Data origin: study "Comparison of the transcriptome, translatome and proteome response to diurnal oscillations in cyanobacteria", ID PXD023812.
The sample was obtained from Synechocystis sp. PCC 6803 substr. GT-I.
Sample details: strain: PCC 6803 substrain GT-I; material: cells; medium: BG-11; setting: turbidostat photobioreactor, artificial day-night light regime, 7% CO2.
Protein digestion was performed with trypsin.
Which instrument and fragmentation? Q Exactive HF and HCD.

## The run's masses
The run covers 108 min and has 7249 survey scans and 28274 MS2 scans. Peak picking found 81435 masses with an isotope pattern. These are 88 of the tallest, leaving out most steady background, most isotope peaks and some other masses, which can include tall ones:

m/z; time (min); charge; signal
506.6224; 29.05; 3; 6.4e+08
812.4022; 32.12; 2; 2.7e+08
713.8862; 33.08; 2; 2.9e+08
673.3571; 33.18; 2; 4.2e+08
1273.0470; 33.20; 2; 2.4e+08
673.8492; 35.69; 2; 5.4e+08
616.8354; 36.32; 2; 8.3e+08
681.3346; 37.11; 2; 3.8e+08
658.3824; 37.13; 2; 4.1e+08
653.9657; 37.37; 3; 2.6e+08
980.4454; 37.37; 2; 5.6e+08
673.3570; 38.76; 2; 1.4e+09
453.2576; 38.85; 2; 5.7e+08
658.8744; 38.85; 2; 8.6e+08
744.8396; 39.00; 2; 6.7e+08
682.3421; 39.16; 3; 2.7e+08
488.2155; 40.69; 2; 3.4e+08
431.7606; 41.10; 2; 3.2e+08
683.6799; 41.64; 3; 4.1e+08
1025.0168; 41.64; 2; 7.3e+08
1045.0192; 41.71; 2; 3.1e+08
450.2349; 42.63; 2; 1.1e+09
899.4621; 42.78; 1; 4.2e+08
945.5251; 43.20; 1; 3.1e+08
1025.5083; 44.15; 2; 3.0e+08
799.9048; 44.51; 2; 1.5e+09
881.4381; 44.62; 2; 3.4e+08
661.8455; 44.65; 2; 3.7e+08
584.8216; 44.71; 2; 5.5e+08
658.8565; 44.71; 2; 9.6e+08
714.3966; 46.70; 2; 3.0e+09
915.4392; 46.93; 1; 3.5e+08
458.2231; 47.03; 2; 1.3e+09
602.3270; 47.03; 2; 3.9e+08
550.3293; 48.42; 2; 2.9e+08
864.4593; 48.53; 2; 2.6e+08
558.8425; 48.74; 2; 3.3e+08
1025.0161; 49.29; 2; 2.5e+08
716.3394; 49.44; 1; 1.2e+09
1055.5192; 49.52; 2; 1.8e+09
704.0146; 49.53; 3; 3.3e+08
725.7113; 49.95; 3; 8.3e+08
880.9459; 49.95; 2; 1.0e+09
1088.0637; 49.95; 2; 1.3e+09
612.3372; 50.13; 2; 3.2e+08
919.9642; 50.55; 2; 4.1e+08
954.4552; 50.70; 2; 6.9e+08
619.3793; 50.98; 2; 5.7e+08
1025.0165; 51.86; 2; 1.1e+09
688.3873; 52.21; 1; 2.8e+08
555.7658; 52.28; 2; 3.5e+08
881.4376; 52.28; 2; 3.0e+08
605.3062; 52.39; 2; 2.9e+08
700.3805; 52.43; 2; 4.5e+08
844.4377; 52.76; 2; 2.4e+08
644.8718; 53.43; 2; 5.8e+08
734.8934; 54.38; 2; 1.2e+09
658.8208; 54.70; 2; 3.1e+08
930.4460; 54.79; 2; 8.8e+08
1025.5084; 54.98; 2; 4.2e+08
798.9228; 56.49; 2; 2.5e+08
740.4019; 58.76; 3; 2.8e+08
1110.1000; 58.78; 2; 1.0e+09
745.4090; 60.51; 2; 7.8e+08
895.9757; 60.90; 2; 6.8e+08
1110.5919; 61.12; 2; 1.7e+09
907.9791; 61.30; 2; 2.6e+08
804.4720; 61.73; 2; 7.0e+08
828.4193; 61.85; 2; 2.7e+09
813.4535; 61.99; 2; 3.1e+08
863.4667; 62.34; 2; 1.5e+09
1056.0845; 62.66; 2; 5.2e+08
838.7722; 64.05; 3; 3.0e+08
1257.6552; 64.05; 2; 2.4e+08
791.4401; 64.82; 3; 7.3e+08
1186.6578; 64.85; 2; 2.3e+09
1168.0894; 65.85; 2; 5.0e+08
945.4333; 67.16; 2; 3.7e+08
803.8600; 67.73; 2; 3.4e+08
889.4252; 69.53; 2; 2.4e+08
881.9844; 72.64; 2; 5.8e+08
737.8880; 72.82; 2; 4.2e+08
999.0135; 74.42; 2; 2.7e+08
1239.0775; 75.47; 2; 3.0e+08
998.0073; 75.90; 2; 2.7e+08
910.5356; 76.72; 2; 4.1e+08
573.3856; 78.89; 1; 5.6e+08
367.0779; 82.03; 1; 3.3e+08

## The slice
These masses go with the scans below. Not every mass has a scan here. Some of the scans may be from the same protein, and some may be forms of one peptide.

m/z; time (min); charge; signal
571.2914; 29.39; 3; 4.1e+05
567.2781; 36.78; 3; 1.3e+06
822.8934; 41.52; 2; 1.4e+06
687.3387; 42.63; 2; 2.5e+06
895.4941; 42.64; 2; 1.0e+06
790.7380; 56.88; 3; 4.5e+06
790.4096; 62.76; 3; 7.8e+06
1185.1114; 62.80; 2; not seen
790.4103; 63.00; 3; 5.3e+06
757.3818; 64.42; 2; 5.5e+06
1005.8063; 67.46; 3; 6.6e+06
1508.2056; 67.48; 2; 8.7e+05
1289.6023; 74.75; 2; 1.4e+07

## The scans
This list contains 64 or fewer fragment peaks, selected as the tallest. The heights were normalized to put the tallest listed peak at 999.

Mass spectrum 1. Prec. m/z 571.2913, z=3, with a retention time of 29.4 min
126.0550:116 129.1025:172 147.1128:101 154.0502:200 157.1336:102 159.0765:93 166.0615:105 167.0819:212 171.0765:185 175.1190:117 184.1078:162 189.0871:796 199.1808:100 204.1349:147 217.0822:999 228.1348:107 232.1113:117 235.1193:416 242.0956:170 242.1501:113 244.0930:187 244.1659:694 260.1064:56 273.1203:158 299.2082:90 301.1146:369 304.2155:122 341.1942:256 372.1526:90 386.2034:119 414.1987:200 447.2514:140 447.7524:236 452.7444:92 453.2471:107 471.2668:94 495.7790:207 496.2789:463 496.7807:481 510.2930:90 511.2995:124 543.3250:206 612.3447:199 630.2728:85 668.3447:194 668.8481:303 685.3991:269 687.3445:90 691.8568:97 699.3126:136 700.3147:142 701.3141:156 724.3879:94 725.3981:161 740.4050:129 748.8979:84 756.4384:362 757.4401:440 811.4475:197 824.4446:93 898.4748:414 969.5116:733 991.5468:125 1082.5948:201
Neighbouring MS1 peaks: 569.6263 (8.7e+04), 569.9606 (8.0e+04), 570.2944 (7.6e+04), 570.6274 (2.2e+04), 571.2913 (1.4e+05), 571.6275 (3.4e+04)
Sequence: SEIGDGAIASAQTGIHGK
Match probability: 0.99
Source protein: UDP-3-O-acylglucosamine N-acyltransferase (lpxD, Q55612)
Labelled peaks:
* 147.1128 = y(1)
* 204.1349 = y(2)
* 341.1942 = y(3)
* 511.2995 = y(5)
* 612.3447 = y(6)
* 740.4050 = y(7)
* 811.4475 = y(8)
* 898.4748 = y(9)
* 969.5116 = y(10)
* 1082.5948 = y(11)
* 691.8568 = y(15)^2
* 217.0822 = b(2)
* 630.2728 = b(7)
* 129.1025 = y(1)-H2O
* 189.0871 = a(2)
* 242.1501 = internal GAI
* 244.0930 = internal DGA
* 301.1146 = internal GDGA

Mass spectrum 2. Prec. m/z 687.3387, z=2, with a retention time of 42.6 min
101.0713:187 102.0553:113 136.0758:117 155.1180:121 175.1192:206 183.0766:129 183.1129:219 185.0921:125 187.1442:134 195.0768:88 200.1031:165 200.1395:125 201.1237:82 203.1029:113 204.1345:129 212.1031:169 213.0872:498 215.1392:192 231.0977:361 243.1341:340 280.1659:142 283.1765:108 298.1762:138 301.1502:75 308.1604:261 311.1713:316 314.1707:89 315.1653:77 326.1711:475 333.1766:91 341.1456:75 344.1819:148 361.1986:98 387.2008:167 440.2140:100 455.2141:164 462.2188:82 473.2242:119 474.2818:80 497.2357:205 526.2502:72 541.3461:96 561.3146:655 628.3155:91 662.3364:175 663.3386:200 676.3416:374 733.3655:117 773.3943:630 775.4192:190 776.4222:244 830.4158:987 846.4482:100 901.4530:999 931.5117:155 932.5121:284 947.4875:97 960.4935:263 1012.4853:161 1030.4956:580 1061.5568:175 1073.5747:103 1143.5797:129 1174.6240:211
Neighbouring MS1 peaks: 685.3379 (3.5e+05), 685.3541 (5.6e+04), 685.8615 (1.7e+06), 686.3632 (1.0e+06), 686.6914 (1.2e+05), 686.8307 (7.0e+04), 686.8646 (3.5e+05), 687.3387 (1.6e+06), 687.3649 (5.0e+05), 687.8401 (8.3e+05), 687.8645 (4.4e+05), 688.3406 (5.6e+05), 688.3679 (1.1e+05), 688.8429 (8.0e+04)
Sequence: ETIEAGPN[Deamidated]SIWR
Match probability: 0.99
Source protein: Threonine synthase (thrC, P73711)
Labelled peaks:
* 175.1192 = y(1)
* 361.1986 = y(2)
* 474.2818 = y(3)
* 561.3146 = y(4)
* 676.3416 = y(5)
* 773.3943 = y(6)
* 387.2008 = y(6)^2
* 830.4158 = y(7)
* 901.4530 = y(8)
* 1030.4956 = y(9)
* 1143.5797 = y(10)
* 231.0977 = b(2)
* 344.1819 = b(3)
* 473.2242 = b(4)
* 1012.4853 = y(9)-H2O
* 213.0872 = b(2)-H2O
* 326.1711 = b(3)-H2O
* 455.2141 = b(4)-H2O
* 526.2502 = b(5)-H2O
* 102.0553 = a(1)
* 203.1029 = a(2)
* 183.1129 = internal SI-H2O
* 187.1442 = internal TI-CO
* 201.1237 = internal SI
* 215.1392 = internal TI
* 243.1341 = internal IE
* 314.1707 = internal IEA
* 341.1456 = internal AGPN[Deamidated]

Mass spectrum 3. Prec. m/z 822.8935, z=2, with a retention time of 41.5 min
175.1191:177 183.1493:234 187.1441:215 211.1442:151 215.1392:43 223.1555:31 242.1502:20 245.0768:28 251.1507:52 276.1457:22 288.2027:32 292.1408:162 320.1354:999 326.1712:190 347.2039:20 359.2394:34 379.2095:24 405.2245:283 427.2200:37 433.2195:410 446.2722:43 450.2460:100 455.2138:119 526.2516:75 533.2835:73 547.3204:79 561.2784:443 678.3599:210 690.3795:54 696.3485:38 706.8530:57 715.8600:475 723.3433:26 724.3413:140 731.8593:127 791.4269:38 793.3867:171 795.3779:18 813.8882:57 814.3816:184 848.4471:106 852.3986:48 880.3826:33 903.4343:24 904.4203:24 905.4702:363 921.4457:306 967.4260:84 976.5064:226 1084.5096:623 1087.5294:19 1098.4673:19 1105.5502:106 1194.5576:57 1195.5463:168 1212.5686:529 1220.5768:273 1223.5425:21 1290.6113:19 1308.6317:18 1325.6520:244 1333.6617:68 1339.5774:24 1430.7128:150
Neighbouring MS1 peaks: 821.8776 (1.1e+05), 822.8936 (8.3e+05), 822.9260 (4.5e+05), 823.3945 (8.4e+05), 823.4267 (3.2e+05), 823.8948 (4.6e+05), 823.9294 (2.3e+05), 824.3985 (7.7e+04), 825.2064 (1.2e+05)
Sequence: [Gln->pyro-Glu]-QAHLQYQDMTSAIR
Match probability: 0.99
Source protein: Probable phosphoketolase (slr0453, P74690)
Labelled peaks:
* 175.1191 = y(1)
* 288.2027 = y(2)
* 359.2394 = y(3)
* 446.2722 = y(4)
* 547.3204 = y(5)
* 678.3599 = y(6)
* 793.3867 = y(7)
* 921.4457 = y(8)
* 1084.5096 = y(9)
* 1212.5686 = y(10)
* 1325.6520 = y(11)
* 731.8593 = y(12)^2
* 320.1354 = b(3)
* 433.2195 = b(4)
* 561.2784 = b(5)
* 724.3413 = b(6)
* 852.3986 = b(7)
* 967.4260 = b(8)
* 1098.4673 = b(9)
* 903.4343 = y(8)-H2O
* 904.4203 = y(8)-NH3
* 1194.5576 = y(10)-H2O
* 1195.5463 = y(10)-NH3
* 1308.6317 = y(11)-NH3
* 723.3433 = y(12)-NH3^2
* 1339.5774 = b(12)-H2O
* 292.1408 = a(3)
* 405.2245 = a(4)
* 533.2835 = a(5)
* 696.3485 = a(6)
* 813.8882 = precursor-H2O^2
* 814.3816 = precursor-NH3^2
* 223.1555 = internal HL-CO
* 242.1502 = internal LQ
* 251.1507 = internal HL
* 379.2095 = internal HLQ
* 450.2460 = internal AHLQ

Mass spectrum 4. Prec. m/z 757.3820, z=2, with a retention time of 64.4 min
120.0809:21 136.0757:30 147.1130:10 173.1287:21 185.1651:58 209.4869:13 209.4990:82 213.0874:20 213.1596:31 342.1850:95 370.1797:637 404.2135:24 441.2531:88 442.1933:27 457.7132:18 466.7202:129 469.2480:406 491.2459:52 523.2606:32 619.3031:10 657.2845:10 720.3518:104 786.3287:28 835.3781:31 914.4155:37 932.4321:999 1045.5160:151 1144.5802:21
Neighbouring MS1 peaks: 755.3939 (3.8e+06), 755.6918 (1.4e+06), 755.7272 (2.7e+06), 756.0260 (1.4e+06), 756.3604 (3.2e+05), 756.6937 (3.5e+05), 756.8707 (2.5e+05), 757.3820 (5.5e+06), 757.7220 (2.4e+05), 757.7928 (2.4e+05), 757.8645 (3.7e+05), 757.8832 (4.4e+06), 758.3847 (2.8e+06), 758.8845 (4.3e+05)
Sequence: C[Pyro-carbamidomethyl]LIVIPDTQSQEK
Match probability: 0.70
Source protein: cysteine synthase (cysM, P72662), if the peptide is right
Labelled peaks:
* 147.1130 = y(1)
* 404.2135 = y(3)
* 491.2459 = y(4)
* 619.3031 = y(5)
* 720.3518 = y(6)
* 835.3781 = y(7)
* 932.4321 = y(8)
* 466.7202 = y(8)^2
* 1045.5160 = y(9)
* 523.2606 = y(9)^2
* 1144.5802 = y(10)
* 370.1797 = b(3)
* 469.2480 = b(4)
* 914.4155 = y(8)-H2O
* 457.7132 = y(8)-H2O^2
* 342.1850 = a(3)
* 441.2531 = a(4)
* 185.1651 = internal IV-CO
* 213.0874 = internal PD
* 213.1596 = internal IV
* 442.1933 = internal PDTQ
* 657.2845 = internal PDTQSQ

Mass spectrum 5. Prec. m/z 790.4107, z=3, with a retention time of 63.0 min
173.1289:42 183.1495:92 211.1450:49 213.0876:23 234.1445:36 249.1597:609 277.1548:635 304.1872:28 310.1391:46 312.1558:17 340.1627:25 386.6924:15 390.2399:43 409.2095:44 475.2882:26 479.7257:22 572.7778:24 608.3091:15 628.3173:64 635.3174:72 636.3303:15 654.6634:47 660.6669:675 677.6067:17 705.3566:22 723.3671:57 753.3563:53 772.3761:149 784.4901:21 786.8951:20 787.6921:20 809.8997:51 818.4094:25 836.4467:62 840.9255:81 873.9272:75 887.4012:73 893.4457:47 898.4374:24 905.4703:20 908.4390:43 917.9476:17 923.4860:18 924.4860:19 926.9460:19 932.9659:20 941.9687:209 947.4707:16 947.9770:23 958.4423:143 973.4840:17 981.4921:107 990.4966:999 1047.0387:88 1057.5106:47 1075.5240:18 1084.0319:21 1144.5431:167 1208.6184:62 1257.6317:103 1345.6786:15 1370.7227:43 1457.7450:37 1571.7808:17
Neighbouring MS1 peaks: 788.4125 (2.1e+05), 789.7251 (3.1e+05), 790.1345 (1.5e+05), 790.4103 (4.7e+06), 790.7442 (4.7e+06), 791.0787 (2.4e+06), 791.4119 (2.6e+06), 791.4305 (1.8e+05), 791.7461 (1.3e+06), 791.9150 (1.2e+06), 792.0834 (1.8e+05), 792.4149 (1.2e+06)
Sequence: IYLPPDVNSLLSVADHC[Carbamidomethyl]LQSK
Match probability: 0.99
Source protein: Probable phosphoketolase (slr0453, P74690)
Labelled peaks:
* 234.1445 = y(2)
* 475.2882 = y(4)
* 635.3174 = y(5)
* 772.3761 = y(6)
* 386.6924 = y(6)^2
* 887.4012 = y(7)
* 958.4423 = y(8)
* 479.7257 = y(8)^2
* 1057.5106 = y(9)
* 1144.5431 = y(10)
* 572.7778 = y(10)^2
* 1257.6317 = y(11)
* 1370.7227 = y(12)
* 1457.7450 = y(13)
* 1571.7808 = y(14)
* 893.4457 = y(16)^2
* 941.9687 = y(17)^2
* 990.4966 = y(18)^2
* 660.6669 = y(18)^3
* 1047.0387 = y(19)^2
* 277.1548 = b(2)
* 390.2399 = b(3)
* 947.9770 = b(17)^2
* 932.9659 = y(17)-H2O^2
* 249.1597 = a(2)
* 183.1495 = internal LP-CO
* 211.1450 = internal LP
* 213.0876 = internal PD
* 310.1391 = internal PPD
* 312.1558 = internal PDV
* 409.2095 = internal PPDV

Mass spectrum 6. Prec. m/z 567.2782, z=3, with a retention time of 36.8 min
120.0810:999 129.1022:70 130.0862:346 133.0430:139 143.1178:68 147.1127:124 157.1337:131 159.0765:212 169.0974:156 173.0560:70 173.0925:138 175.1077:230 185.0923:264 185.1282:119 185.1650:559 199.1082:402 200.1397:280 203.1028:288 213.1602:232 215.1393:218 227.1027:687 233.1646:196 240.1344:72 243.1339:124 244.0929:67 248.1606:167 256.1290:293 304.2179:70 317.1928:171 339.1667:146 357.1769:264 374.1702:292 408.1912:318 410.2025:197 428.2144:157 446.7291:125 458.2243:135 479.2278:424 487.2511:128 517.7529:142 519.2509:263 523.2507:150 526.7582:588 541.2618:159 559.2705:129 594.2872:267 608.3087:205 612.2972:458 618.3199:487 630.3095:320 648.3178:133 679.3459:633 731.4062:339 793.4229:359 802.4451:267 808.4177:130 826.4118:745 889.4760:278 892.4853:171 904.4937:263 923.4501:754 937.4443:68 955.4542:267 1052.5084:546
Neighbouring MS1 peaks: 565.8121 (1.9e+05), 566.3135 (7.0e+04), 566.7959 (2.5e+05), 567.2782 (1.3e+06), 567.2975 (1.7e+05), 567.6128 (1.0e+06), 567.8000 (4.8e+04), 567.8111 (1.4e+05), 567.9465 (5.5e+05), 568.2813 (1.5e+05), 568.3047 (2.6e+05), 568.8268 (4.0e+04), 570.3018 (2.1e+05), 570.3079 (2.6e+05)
Sequence: TTATTTAPEFISAC[Carbamidomethyl]TK
Match probability: 0.99
Source protein: Threonine synthase (thrC, P73711)
Labelled peaks:
* 147.1127 = y(1)
* 248.1606 = y(2)
* 408.1912 = y(3)
* 479.2278 = y(4)
* 679.3459 = y(6)
* 826.4118 = y(7)
* 955.4542 = y(8)
* 1052.5084 = y(9)
* 526.7582 = y(9)^2
* 203.1028 = b(2)
* 648.3178 = b(7)
* 129.1022 = y(1)-H2O
* 130.0862 = y(1)-NH3
* 937.4443 = y(8)-H2O
* 517.7529 = y(9)-H2O^2
* 185.0923 = b(2)-H2O
* 256.1290 = b(3)-H2O
* 357.1769 = b(4)-H2O
* 458.2243 = b(5)-H2O
* 559.2705 = b(6)-H2O
* 630.3095 = b(7)-H2O
* 175.1077 = a(2)
* 159.0765 = internal SA
* 169.0974 = internal AP
* 173.0925 = internal TA
* 199.1082 = internal PE-CO
* 227.1027 = internal PE
* 374.1702 = internal PEF
* 120.0810 = F immonium
* 133.0430 = C(cam) immonium

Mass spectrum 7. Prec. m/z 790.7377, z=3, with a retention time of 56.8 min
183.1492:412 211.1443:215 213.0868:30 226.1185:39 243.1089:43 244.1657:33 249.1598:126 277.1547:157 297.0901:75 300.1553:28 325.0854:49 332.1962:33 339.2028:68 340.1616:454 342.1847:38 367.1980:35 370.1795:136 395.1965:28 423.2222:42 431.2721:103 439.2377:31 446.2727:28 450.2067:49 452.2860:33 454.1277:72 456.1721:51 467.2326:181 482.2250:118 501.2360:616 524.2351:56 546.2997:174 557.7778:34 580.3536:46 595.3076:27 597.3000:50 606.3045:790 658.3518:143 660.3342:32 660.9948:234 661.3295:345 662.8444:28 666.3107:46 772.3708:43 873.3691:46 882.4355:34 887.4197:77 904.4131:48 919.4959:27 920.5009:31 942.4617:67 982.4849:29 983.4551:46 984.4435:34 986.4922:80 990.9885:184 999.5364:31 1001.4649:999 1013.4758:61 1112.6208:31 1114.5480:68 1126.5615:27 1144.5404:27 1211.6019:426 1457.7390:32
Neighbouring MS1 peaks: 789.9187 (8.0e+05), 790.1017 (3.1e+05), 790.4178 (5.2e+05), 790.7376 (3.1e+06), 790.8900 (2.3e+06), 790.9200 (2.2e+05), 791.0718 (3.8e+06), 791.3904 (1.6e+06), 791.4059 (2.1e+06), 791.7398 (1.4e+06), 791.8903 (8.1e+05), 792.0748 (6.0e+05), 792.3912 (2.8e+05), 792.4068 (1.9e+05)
Compared with scan 5, the neutral mass is about 0.98 Da heavier. The peaks in common include that scan's b(2), y(6), y(10) and y(13). Shifted by that mass, divided by the ion's charge: scan 5's y(17)^2 to 942.4617, y(18)^2 to 990.9885, y(18)^3 to 660.9948.
Sequence: IYLPPDVN[Deamidated]SLLSVADHC[Carbamidomethyl]LQSK
Match probability: 0.75
Source protein: Probable phosphoketolase (slr0453, P74690), if the peptide is right
Labelled peaks:
* 772.3708 = y(6)
* 1144.5404 = y(10)
* 1457.7390 = y(13)
* 942.4617 = y(17)^2
* 990.9885 = y(18)^2
* 660.9948 = y(18)^3
* 277.1547 = b(2)
* 982.4849 = b(9)-H2O
* 249.1598 = a(2)
* 661.3295 = y(18)^3 13C

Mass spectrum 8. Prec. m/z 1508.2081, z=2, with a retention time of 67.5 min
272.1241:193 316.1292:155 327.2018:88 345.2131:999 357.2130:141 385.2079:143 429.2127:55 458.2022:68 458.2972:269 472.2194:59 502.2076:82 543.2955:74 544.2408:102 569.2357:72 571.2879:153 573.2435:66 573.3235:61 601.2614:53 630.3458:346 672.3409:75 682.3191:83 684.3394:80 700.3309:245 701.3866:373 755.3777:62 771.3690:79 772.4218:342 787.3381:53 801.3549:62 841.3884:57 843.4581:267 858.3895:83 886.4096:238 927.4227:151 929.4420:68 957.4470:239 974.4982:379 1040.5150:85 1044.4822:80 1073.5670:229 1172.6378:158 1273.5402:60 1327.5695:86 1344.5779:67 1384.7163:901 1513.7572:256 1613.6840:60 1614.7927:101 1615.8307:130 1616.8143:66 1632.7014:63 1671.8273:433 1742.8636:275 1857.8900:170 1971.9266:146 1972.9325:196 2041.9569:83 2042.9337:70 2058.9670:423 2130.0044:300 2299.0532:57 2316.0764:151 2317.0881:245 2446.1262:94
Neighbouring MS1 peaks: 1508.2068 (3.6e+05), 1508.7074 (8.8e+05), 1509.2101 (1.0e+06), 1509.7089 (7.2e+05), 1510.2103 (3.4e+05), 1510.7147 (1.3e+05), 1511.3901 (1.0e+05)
Sequence: GVDIWEWASNDAGTEPDVVMAAAGDIPTK
Match probability: 0.99
Source protein: Probable phosphoketolase (slr0453, P74690)
Labelled peaks:
* 345.2131 = y(3)
* 458.2972 = y(4)
* 573.3235 = y(5)
* 630.3458 = y(6)
* 701.3866 = y(7)
* 772.4218 = y(8)
* 843.4581 = y(9)
* 974.4982 = y(10)
* 1073.5670 = y(11)
* 1172.6378 = y(12)
* 1384.7163 = y(14)
* 1513.7572 = y(15)
* 1614.7927 = y(16)
* 1671.8273 = y(17)
* 1742.8636 = y(18)
* 1857.8900 = y(19)
* 929.4420 = y(19)^2
* 1971.9266 = y(20)
* 2058.9670 = y(21)
* 2130.0044 = y(22)
* 2316.0764 = y(23)
* 272.1241 = b(3)
* 385.2079 = b(4)
* 571.2879 = b(5)
* 700.3309 = b(6)
* 886.4096 = b(7)
* 957.4470 = b(8)
* 1044.4822 = b(9)
* 1273.5402 = b(11)
* 1344.5779 = b(12)
* 327.2018 = y(3)-H2O
* 2299.0532 = y(23)-NH3
* 682.3191 = b(6)-H2O
* 1327.5695 = b(12)-NH3
* 1613.6840 = b(15)-H2O
* 357.2130 = a(4)
* 543.2955 = a(5)
* 316.1292 = internal WE
* 429.2127 = internal IWE
* 502.2076 = internal WEW
* 544.2408 = internal DIWE
* 573.2435 = internal WEWA
* 1972.9325 = y(20) 13C
* 2317.0881 = y(23) 13C

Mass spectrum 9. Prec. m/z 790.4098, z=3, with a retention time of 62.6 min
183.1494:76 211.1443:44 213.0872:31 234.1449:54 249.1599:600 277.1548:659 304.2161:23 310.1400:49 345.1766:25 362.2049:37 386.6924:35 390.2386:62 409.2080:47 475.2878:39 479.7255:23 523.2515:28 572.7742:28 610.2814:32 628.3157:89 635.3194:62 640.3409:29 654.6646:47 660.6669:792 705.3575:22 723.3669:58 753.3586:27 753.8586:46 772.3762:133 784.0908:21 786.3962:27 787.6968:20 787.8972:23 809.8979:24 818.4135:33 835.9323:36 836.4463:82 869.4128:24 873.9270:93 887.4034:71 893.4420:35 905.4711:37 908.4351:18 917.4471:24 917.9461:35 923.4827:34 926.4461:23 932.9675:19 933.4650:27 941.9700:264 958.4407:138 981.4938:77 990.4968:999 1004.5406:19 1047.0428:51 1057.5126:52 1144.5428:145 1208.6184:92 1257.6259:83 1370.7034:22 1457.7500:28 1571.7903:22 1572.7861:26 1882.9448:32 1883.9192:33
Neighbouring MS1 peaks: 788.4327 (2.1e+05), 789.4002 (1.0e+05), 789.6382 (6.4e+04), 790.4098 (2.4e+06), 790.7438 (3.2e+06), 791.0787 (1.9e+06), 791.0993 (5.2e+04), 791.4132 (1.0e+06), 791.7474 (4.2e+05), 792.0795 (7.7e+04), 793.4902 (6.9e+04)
Same precursor as scan 5 and at about the same time. Shared peaks include that scan's y(12), y(13), y(14), y(16)^2, y(17)^2, y(18)^2, y(18)^3 and y(19)^2.
Sequence: IYLPPDVNSLLSVADHC[Carbamidomethyl]LQSK
Match probability: 0.99
Source protein: Probable phosphoketolase (slr0453, P74690)
Labelled peaks:
* 234.1449 = y(2)
* 362.2049 = y(3)
* 475.2878 = y(4)
* 635.3194 = y(5)
* 772.3762 = y(6)
* 386.6924 = y(6)^2
* 887.4034 = y(7)
* 958.4407 = y(8)
* 479.7255 = y(8)^2
* 1057.5126 = y(9)
* 1144.5428 = y(10)
* 572.7742 = y(10)^2
* 1257.6259 = y(11)
* 1370.7034 = y(12)
* 1457.7500 = y(13)
* 1571.7903 = y(14)
* 786.3962 = y(14)^2
* 835.9323 = y(15)^2
* 893.4420 = y(16)^2
* 1882.9448 = y(17)
* 941.9700 = y(17)^2
* 990.4968 = y(18)^2
* 660.6669 = y(18)^3
* 1047.0428 = y(19)^2
* 277.1548 = b(2)
* 390.2386 = b(3)
* 345.1766 = y(3)-NH3
* 932.9675 = y(17)-H2O^2
* 933.4650 = y(17)-NH3^2
* 249.1599 = a(2)
* 183.1494 = internal LP-CO
* 211.1443 = internal LP
* 213.0872 = internal PD
* 310.1400 = internal PPD
* 409.2080 = internal PPDV
* 523.2515 = internal PPDVN
* 610.2814 = internal PPDVNS
* 1572.7861 = y(14) 13C

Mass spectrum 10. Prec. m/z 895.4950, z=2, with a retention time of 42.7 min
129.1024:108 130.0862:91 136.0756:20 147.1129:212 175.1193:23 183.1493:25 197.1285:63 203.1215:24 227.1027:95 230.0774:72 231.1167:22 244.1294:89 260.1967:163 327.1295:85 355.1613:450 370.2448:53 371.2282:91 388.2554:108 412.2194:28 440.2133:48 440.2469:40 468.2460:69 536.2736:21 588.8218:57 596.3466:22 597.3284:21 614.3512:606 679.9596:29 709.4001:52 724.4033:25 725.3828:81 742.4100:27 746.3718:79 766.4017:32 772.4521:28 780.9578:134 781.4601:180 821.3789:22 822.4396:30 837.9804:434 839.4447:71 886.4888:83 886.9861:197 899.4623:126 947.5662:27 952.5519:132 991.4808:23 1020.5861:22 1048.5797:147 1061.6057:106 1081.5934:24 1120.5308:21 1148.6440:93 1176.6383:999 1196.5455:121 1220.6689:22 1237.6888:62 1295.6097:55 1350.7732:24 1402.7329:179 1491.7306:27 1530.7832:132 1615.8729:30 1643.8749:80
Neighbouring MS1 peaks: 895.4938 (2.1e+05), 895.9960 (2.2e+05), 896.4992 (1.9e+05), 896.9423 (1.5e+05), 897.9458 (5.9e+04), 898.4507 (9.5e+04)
Sequence: DNPLLREPLQPEQIK
Match probability: 0.99
Source protein: Probable phosphoketolase (slr0453, P74690)
Labelled peaks:
* 147.1129 = y(1)
* 260.1967 = y(2)
* 388.2554 = y(3)
* 614.3512 = y(5)
* 742.4100 = y(6)
* 952.5519 = y(8)
* 1081.5934 = y(9)
* 1237.6888 = y(10)
* 1350.7732 = y(11)
* 780.9578 = y(13)^2
* 837.9804 = y(14)^2
* 230.0774 = b(2)
* 327.1295 = b(3)
* 440.2133 = b(4)
* 709.4001 = b(6)
* 468.2460 = b(8)^2
* 1048.5797 = b(9)
* 1176.6383 = b(10)
* 588.8218 = b(10)^2
* 1402.7329 = b(12)
* 1530.7832 = b(13)
* 1643.8749 = b(14)
* 822.4396 = b(14)^2
* 129.1024 = y(1)-H2O
* 130.0862 = y(1)-NH3
* 370.2448 = y(3)-H2O
* 371.2282 = y(3)-NH3
* 597.3284 = y(5)-NH3
* 724.4033 = y(6)-H2O
* 725.3828 = y(6)-NH3
* 1220.6689 = y(10)-NH3
* 772.4521 = y(13)-NH3^2
* 536.2736 = b(5)-NH3
* 412.2194 = a(4)
* 1020.5861 = a(9)
* 1148.6440 = a(10)
* 1615.8729 = a(14)
* 886.4888 = precursor-H2O^2
* 886.9861 = precursor-NH3^2
* 227.1027 = internal EP
* 355.1613 = internal QPE
* 781.4601 = y(13)^2 13C

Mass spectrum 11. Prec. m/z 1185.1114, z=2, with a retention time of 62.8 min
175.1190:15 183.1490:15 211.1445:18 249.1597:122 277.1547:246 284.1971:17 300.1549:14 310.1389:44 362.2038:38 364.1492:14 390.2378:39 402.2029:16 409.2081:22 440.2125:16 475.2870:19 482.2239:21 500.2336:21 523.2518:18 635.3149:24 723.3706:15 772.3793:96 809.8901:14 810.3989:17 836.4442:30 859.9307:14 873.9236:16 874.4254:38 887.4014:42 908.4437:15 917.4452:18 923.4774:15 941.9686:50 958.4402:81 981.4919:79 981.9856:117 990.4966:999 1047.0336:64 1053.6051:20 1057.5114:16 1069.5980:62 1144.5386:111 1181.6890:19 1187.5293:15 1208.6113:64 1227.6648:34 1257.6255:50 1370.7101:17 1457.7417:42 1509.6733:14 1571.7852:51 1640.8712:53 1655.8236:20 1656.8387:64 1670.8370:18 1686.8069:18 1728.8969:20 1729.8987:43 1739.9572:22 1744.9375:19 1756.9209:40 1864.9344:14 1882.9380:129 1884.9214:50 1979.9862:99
Same neutral mass as scan 9, at another charge and at about the same time. Shared peaks include that scan's y(11), y(12), y(13), y(14), y(17), y(17)^2, y(18)^2 and y(19)^2.
Sequence: IYLPPDVNSLLSVADHC[Carbamidomethyl]LQSK
Match probability: 0.99
Source protein: Probable phosphoketolase (slr0453, P74690)
Labelled peaks:
* 362.2038 = y(3)
* 475.2870 = y(4)
* 635.3149 = y(5)
* 772.3793 = y(6)
* 887.4014 = y(7)
* 958.4402 = y(8)
* 1057.5114 = y(9)
* 1144.5386 = y(10)
* 1257.6255 = y(11)
* 1370.7101 = y(12)
* 1457.7417 = y(13)
* 1571.7852 = y(14)
* 1882.9380 = y(17)
* 941.9686 = y(17)^2
* 1979.9862 = y(18)
* 990.4966 = y(18)^2
* 1047.0336 = y(19)^2
* 277.1547 = b(2)
* 390.2378 = b(3)
* 1864.9344 = y(17)-H2O
* 981.9856 = y(18)-NH3^2
* 249.1597 = a(2)
* 183.1490 = internal LP-CO
* 211.1445 = internal LP
* 310.1389 = internal PPD
* 409.2081 = internal PPDV
* 523.2518 = internal PPDVN

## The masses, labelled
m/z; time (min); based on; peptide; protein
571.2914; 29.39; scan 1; SEIGDGAIASAQTGIHGK; lpxD
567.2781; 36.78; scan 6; TTATTTAPEFISAC[Carbamidomethyl]TK; thrC
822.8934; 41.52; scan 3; [Gln->pyro-Glu]-QAHLQYQDMTSAIR; slr0453
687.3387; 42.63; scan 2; ETIEAGPN[Deamidated]SIWR; thrC
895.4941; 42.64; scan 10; DNPLLREPLQPEQIK; slr0453
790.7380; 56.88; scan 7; IYLPPDVN[Deamidated]SLLSVADHC[Carbamidomethyl]LQSK (uncertain); slr0453, if the peptide is right
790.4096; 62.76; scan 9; IYLPPDVNSLLSVADHC[Carbamidomethyl]LQSK; slr0453
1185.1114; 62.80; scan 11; IYLPPDVNSLLSVADHC[Carbamidomethyl]LQSK; slr0453
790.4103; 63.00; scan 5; IYLPPDVNSLLSVADHC[Carbamidomethyl]LQSK; slr0453
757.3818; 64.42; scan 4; C[Pyro-carbamidomethyl]LIVIPDTQSQEK (uncertain); cysM, if the peptide is right
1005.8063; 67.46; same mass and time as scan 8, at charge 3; GVDIWEWASNDAGTEPDVVMAAAGDIPTK; slr0453
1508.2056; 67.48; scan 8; GVDIWEWASNDAGTEPDVVMAAAGDIPTK; slr0453
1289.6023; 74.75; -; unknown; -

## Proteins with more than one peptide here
- Scans 2 and 6: 2 peptides of Threonine synthase (thrC, P73711). These scans cover residues 2-17 and 58-69 of its 433 residues.
- Scans 3, 5, 8, 9, 10 and 11: 4 peptides of Probable phosphoketolase (slr0453, P74690). These scans cover residues 50-64, 572-592, 603-616 and 621-649 of its 805 residues. Scan 7 may belong here too.